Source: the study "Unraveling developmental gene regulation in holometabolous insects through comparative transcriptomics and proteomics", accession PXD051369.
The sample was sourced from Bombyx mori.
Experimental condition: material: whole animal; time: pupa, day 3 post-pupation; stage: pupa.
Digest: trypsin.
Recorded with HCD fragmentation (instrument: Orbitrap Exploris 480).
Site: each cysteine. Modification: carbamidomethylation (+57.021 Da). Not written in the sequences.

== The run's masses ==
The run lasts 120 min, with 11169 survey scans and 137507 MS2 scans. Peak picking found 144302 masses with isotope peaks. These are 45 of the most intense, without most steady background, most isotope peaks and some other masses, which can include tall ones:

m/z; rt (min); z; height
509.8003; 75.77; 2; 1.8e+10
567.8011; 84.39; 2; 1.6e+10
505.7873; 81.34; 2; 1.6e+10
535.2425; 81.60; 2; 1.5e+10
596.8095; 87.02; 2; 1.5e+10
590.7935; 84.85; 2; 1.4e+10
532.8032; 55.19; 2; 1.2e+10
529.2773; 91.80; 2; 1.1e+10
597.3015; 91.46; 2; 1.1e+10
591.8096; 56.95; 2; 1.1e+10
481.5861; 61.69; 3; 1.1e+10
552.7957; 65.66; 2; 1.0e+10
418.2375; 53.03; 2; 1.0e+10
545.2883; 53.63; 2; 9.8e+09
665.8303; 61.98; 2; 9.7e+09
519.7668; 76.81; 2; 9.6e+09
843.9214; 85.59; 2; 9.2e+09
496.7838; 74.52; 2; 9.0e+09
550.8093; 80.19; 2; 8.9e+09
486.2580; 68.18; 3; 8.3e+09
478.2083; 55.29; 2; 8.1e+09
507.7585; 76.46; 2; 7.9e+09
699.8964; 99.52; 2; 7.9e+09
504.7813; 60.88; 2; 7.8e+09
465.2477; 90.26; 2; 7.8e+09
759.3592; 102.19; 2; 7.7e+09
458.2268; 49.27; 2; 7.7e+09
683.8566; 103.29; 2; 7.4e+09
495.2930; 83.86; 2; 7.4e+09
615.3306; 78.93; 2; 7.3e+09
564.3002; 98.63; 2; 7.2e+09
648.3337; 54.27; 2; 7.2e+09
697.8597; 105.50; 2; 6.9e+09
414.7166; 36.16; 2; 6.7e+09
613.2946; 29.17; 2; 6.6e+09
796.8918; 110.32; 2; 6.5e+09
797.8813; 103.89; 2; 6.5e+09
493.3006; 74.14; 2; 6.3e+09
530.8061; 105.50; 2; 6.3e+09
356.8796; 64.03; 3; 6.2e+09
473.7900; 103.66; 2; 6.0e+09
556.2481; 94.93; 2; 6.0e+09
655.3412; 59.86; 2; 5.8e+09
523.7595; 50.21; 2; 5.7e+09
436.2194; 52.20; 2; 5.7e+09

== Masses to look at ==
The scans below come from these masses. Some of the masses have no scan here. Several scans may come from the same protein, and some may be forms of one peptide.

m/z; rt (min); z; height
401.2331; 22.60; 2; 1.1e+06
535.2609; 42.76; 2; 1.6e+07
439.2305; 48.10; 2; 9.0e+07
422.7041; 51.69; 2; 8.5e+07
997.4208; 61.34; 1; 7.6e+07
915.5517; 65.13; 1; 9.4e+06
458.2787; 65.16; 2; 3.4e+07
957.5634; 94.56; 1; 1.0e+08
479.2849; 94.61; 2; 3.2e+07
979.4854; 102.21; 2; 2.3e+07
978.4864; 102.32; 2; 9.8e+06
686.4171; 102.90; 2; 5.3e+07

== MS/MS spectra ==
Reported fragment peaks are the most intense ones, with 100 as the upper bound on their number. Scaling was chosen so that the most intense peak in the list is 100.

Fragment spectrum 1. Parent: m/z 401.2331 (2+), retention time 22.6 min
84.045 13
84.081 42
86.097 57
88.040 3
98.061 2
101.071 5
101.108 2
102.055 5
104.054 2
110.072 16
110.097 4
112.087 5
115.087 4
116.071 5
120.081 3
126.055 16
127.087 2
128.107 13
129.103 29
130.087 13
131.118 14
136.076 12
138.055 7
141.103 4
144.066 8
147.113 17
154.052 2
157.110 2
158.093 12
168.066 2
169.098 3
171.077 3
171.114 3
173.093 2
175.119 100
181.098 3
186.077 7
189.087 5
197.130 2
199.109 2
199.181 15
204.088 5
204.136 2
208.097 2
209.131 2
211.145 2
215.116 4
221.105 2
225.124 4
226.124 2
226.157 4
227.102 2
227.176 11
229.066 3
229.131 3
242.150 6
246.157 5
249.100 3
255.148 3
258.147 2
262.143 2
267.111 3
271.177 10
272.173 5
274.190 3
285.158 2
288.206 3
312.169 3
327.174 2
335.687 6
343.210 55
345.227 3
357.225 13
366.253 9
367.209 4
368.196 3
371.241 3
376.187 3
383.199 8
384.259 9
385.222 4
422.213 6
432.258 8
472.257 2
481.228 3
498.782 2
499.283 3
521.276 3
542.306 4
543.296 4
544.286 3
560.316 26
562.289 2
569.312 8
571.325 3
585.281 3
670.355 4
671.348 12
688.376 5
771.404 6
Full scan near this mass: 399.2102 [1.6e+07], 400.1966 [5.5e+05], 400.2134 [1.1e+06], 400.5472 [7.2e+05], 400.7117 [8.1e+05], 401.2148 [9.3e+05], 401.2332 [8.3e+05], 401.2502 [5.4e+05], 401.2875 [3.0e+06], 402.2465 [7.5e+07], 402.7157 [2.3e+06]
Match: LQQSVAR, probability 95%
Protein: FERM domain-containing protein (A0A8R2R9E2)
Ion assignments: imm(Q-NH3) 84.045 | imm(L/I) 86.097 | imm(Q) 101.071 | imm(R-NH3) 112.087 | y1-H2O 157.110 | y1-NH3 158.093 | y1 175.119 | b2-NH3 225.124 | y2-NH3 229.131 | b2 242.150 | y2 246.157 | SVA internal 258.147 | y6-H2O^2+ 335.687 | y3 345.227 | y4 432.258 | y5-H2O 542.306 | y5-NH3 543.296 | y5 560.316 | y6-NH3 671.348 | y6 688.376

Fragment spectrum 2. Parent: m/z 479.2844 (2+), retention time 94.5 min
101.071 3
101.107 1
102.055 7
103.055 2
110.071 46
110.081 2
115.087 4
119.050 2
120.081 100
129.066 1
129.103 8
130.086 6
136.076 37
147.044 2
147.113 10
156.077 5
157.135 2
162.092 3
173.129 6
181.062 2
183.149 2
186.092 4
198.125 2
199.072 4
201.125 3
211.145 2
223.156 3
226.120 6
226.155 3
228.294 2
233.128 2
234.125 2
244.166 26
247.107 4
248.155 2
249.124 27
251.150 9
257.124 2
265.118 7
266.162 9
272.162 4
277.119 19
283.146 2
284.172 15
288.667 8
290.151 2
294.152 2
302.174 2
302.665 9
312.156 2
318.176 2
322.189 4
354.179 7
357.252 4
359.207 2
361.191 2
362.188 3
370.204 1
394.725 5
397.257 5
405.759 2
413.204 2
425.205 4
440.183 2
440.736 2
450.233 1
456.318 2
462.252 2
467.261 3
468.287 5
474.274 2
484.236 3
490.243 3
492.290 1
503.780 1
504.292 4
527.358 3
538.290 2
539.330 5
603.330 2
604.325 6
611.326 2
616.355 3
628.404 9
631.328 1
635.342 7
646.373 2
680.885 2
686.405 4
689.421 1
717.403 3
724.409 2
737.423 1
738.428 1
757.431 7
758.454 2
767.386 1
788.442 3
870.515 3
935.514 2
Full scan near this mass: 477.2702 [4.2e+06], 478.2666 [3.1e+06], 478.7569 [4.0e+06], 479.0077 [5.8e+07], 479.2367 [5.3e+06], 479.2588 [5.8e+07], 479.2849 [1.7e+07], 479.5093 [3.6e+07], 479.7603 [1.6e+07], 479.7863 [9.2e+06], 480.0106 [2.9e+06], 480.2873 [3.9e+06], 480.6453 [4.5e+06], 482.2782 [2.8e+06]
Match: (+42.01)-SSLTAVIPK, probability 90%
Protein: Dolichyl-diphosphooligosaccharide--protein glycosyltransferase subunit DAD1 (101737303, A0A8R1WHN5)
Ion assignments: imm(K) 101.107 | a1 102.055 | y1-H2O 129.103 | y1-NH3 130.086 | y1 147.113 | b2-H2O 199.072 | y2-H2O 226.155 | y2 244.166 | a3 302.174 | b3-H2O 312.156 | y3 357.252 | y8-H2O^2+ 405.759 | b4-H2O 413.204 | y4 456.318 | b5-H2O 484.236 | y5 527.358 | y6 628.404
Another precursor seems to contribute: FEYPQQLHLAFAALHK, charge 4, m/z 479.01; its peaks: b2 277.119 | y2 284.172 | y3 397.257 | b3 440.183 | y5 539.330 | y6 686.405

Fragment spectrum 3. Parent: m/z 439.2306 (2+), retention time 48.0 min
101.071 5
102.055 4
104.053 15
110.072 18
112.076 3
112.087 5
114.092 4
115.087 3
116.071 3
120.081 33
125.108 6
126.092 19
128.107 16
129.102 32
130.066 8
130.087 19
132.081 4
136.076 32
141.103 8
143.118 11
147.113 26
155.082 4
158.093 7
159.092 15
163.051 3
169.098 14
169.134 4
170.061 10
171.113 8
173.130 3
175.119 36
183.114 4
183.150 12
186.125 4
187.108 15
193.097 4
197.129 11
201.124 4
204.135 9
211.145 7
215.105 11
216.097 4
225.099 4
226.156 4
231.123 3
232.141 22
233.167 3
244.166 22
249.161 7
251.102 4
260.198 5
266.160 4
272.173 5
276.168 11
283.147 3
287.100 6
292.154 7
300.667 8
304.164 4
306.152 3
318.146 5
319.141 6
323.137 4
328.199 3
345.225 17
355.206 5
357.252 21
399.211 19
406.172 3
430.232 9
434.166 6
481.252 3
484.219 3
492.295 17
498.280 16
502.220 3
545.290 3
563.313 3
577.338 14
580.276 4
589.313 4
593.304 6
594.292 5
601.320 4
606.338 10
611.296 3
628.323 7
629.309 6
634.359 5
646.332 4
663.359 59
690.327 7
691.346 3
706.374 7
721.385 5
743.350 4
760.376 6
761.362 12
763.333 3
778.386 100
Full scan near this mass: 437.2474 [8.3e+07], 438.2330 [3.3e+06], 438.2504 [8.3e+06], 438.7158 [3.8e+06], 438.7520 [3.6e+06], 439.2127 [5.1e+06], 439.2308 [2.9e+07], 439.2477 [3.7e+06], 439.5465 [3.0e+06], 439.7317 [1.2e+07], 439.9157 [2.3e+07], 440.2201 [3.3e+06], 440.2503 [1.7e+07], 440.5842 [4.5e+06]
Match: VN(+0.98)GNFIGR, probability 99%
Protein: Ileal sodium/bile acid cotransporter (A0A8R2R4I5)
Ion assignments: imm(R-NH3) 112.087 | imm(F) 120.081 | y1-NH3 158.093 | y1 175.119 | a2 187.108 | b2 215.105 | y2 232.141 | N(+0.98)GN internal 287.100 | GNF internal 319.141 | y3-NH3 328.199 | y3 345.225 | N(+0.98)GNF internal 434.166 | y4 492.295 | y5-NH3 589.313 | y5 606.338 | y6 663.359 | y7-NH3 761.362 | y7 778.386

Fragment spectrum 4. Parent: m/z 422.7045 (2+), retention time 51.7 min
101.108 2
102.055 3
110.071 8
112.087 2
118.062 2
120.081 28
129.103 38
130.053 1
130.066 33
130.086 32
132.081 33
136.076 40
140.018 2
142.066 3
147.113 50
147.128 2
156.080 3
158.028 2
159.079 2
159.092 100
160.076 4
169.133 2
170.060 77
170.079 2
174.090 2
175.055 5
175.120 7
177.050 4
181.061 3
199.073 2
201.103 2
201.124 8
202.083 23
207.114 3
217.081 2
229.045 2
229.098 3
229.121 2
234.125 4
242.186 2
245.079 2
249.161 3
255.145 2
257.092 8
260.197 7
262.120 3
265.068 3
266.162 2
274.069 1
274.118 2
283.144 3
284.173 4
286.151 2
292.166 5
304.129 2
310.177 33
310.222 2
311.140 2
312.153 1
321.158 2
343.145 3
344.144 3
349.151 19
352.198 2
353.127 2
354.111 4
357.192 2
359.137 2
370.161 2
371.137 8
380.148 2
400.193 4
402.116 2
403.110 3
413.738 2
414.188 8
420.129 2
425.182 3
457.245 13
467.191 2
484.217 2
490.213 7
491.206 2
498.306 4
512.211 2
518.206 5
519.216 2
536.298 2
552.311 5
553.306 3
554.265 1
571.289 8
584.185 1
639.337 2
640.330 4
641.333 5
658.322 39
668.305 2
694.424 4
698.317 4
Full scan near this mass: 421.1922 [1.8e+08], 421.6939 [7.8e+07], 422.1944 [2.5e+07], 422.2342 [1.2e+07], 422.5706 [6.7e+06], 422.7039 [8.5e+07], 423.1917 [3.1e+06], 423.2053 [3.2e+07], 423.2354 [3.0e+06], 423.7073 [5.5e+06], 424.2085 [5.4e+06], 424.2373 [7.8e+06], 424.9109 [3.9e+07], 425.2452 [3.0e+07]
Match: no peptide assigned

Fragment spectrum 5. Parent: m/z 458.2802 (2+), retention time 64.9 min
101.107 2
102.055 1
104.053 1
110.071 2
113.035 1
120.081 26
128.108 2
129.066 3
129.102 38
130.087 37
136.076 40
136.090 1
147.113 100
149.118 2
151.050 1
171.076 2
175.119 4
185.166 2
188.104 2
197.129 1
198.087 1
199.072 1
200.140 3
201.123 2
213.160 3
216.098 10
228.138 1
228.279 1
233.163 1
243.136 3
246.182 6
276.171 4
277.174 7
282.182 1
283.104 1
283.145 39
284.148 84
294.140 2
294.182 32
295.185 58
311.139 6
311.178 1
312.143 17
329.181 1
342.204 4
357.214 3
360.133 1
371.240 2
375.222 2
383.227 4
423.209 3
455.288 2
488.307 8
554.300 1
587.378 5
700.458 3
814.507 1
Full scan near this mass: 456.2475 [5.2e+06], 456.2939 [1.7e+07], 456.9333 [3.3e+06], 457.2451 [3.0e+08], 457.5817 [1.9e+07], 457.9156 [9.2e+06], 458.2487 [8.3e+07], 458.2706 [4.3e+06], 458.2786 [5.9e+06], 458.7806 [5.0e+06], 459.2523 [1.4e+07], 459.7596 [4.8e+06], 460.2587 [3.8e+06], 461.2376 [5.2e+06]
Match: TNLVLEVK, probability 99%
Protein: Ileal sodium/bile acid cotransporter (A0A8R2R4I5)
Ion assignments: imm(K) 101.107 | imm(E) 102.055 | y1-H2O 129.102 | y1-NH3 130.087 | y1 147.113 | a2 188.104 | b2-H2O 198.087 | b2-NH3 199.072 | b2 216.098 | y2 246.182 | b3 329.181 | VLE internal 342.204 | y3-H2O 357.214 | y3 375.222 | LVLE internal 455.288 | y4 488.307 | y5 587.378 | y6 700.458 | y7 814.507

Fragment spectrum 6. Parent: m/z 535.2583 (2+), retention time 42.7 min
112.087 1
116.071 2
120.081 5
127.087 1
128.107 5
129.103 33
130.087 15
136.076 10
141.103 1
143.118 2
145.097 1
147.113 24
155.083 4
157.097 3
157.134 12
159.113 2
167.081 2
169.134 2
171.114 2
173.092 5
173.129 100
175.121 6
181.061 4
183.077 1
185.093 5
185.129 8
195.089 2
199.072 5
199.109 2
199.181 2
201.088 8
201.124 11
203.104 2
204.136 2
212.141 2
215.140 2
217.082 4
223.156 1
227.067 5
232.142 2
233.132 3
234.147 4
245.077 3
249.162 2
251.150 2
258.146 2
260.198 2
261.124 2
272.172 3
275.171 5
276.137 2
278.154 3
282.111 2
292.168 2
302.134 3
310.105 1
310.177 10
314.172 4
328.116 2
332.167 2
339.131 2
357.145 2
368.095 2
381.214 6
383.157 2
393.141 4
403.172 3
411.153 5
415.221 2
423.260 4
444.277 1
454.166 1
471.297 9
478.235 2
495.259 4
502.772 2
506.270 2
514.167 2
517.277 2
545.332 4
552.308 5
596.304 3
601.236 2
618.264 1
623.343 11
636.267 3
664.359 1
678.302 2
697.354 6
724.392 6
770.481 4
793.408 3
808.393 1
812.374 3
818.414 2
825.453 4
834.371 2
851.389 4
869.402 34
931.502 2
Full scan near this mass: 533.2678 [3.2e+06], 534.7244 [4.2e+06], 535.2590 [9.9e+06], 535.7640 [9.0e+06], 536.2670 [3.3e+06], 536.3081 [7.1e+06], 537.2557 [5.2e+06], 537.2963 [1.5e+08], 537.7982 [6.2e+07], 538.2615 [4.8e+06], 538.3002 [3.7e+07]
Match: EDTTAELYK, probability 99%
Protein: Serpin-22 (100272187, C0J8H1)
Ion assignments: y1-H2O 129.103 | y1-NH3 130.087 | imm(Y) 136.076 | y1 147.113 | a2 217.082 | b2-H2O 227.067 | b2 245.077 | y2-H2O 292.168 | y2 310.177 | b3-H2O 328.116 | y3 423.260 | y4 552.308 | y5 623.343 | y6 724.392

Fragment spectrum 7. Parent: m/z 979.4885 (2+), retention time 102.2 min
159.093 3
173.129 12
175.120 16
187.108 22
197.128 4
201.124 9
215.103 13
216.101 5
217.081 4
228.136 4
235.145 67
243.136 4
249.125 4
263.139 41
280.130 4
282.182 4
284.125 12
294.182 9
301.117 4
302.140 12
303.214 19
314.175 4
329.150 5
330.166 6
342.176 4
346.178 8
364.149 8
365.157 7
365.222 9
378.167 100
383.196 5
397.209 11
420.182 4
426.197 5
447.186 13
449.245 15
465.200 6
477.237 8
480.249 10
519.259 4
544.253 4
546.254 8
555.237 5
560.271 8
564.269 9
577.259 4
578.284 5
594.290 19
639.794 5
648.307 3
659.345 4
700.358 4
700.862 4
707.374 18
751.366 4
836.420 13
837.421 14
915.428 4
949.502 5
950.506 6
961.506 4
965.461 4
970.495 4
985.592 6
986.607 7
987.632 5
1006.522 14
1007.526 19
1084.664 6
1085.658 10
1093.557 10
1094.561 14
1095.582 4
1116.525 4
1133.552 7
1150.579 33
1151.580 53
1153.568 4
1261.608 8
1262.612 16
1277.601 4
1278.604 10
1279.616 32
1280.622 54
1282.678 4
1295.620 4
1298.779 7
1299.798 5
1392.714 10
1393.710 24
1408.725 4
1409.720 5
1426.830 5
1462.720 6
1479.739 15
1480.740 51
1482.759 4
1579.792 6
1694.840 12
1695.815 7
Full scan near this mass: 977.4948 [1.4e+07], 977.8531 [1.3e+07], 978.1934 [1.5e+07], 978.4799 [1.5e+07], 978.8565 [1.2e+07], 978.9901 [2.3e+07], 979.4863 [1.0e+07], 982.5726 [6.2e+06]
Match: YVDVSIEGSGLELNDAFK as its M+2 isotope, probability 99%
Protein: Ileal sodium/bile acid cotransporter (A0A8R2R4I5)
Ion assignments: SI-CO internal 173.129 | VS internal 187.108 | SI internal 201.124 | VD internal 215.103 | LN internal 228.136 | a2 235.145 | IE internal 243.136 | b2 263.139 | y2 294.182 | NDA internal 301.117 | SIE internal 330.166 | y3 365.222 | b3 378.167 | a4 449.245 | b4 477.237 | y4 480.249 | b5-H2O 546.254 | b5 564.269 | y5-NH3 577.259 | y5 594.290 | b6-H2O 659.345 | y6 707.374 | y7 836.420 | y7 isotope 837.421 | y8 949.502 | y8 isotope 950.506 | y9 1006.522 | y9 isotope 1007.526 | y10 1093.557 | y10 isotope 1094.561 | y11-NH3 1133.552 | y11 1150.579 | y11 isotope 1151.580 | y12-H2O 1261.608 | y12-H2O isotope 1262.612 | y12 1279.616 | y12 isotope 1280.622 | y13 1392.714 | y13 isotope 1393.710 | y14-NH3 1462.720 | y14 1479.739 | y14 isotope 1480.740

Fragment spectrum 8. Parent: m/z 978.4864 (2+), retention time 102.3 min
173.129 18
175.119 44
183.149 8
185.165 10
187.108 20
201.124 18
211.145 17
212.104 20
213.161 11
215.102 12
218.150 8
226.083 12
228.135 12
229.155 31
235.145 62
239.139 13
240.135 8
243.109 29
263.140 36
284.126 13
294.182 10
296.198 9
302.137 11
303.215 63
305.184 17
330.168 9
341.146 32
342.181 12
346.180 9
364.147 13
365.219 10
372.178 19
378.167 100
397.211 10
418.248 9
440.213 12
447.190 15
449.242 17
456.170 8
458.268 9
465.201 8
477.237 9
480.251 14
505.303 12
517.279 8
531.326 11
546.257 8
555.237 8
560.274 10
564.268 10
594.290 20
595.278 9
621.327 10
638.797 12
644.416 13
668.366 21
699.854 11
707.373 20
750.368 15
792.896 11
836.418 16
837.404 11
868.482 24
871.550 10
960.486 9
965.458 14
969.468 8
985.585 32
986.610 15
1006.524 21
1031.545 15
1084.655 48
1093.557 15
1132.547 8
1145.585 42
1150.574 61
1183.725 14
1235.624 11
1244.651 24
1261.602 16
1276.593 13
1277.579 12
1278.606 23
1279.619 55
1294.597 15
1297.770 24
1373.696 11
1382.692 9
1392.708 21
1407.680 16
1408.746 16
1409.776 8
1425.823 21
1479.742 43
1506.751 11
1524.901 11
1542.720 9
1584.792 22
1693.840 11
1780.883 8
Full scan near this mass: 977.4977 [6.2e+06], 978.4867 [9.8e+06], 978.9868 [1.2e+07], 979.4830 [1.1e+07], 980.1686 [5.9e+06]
Match: YVDVSIEGSGLELNDAFK, probability 99%
Protein: Ileal sodium/bile acid cotransporter (A0A8R2R4I5)
Ion assignments: a2 235.145 | b2 263.140 | DVS-H2O internal 284.126 | y2 294.182 | DVS internal 302.137 | SIE internal 330.168 | y3 365.219 | b3 378.167 | a4 449.242 | b4 477.237 | y4 480.251 | b5-H2O 546.257 | b5 564.268 | y5 594.290 | y6 707.373 | y7 836.418 | y9 1006.524 | y10 1093.557 | y11 1150.574 | y12-H2O 1261.602 | y12 1279.619 | y13 1392.708 | y14 1479.742 | y16 1693.840

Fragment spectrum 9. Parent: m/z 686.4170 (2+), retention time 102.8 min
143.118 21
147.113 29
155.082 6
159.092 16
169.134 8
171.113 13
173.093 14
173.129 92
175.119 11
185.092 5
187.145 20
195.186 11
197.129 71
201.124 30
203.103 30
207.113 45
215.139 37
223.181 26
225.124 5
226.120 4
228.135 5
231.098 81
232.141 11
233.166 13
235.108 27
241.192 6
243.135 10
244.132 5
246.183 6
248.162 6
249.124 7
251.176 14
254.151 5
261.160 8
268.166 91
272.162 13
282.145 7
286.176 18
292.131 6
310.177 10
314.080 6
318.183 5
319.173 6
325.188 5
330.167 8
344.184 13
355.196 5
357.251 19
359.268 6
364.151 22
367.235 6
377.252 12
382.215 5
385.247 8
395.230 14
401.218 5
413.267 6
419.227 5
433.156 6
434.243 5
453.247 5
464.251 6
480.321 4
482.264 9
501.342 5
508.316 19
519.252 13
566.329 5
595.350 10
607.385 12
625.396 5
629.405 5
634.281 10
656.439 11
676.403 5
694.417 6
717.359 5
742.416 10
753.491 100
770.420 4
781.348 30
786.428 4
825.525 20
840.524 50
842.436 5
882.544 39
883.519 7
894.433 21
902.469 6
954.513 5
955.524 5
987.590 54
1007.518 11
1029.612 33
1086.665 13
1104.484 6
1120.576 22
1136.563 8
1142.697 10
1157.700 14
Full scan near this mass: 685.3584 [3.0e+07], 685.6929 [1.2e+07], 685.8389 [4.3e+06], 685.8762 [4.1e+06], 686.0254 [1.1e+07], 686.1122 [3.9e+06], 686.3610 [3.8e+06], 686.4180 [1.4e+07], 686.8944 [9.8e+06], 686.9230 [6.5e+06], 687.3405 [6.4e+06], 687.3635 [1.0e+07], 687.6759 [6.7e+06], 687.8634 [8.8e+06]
Match: LTAVFSPPSIIVK, probability 99%
Protein: Ileal sodium/bile acid cotransporter (A0A8R2R4I5)
Ion assignments: y1 147.113 | a2 187.145 | b2-H2O 197.129 | b2 215.139 | y2 246.183 | TAV-H2O internal 254.151 | b3-H2O 268.166 | TAV internal 272.162 | SPP internal 282.145 | b3 286.176 | AVF internal 318.183 | a4 357.251 | y3 359.268 | b4-H2O 367.235 | y7^2+ 377.252 | b4 385.247 | PPSI internal 395.230 | PPSII internal 508.316 | PPSIIV internal 607.385 | y6 656.439 | y7 753.491 | y8 840.524 | y9 987.590 | y10 1086.665 | y11 1157.700

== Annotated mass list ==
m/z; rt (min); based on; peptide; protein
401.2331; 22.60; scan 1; LQQSVAR; FERM domain-containing protein (A0A8R2R9E2)
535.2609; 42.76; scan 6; EDTTAELYK; Serpin-22 (C0J8H1)
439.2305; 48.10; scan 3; VN(+0.98)GNFIGR; Ileal sodium/bile acid cotransporter (A0A8R2R4I5)
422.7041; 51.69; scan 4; unassigned; -
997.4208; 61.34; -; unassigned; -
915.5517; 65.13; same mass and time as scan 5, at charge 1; TNLVLEVK; Ileal sodium/bile acid cotransporter (A0A8R2R4I5)
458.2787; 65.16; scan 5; TNLVLEVK; Ileal sodium/bile acid cotransporter (A0A8R2R4I5)
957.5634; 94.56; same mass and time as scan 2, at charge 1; (+42.01)-SSLTAVIPK; Dolichyl-diphosphooligosaccharide--protein glycosyltransferase subunit DAD1 (A0A8R1WHN5)
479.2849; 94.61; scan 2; (+42.01)-SSLTAVIPK; Dolichyl-diphosphooligosaccharide--protein glycosyltransferase subunit DAD1 (A0A8R1WHN5)
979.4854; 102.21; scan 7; YVDVSIEGSGLELNDAFK as its M+2 isotope; Ileal sodium/bile acid cotransporter (A0A8R2R4I5)
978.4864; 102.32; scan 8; YVDVSIEGSGLELNDAFK; Ileal sodium/bile acid cotransporter (A0A8R2R4I5)
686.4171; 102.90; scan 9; LTAVFSPPSIIVK; Ileal sodium/bile acid cotransporter (A0A8R2R4I5)

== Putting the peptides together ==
- Scans 3, 5, 7, 8 and 9: 4 peptides of Ileal sodium/bile acid cotransporter (A0A8R2R4I5). These scans cover residues 30-42, 48-65 and 97-112 of its 465 residues.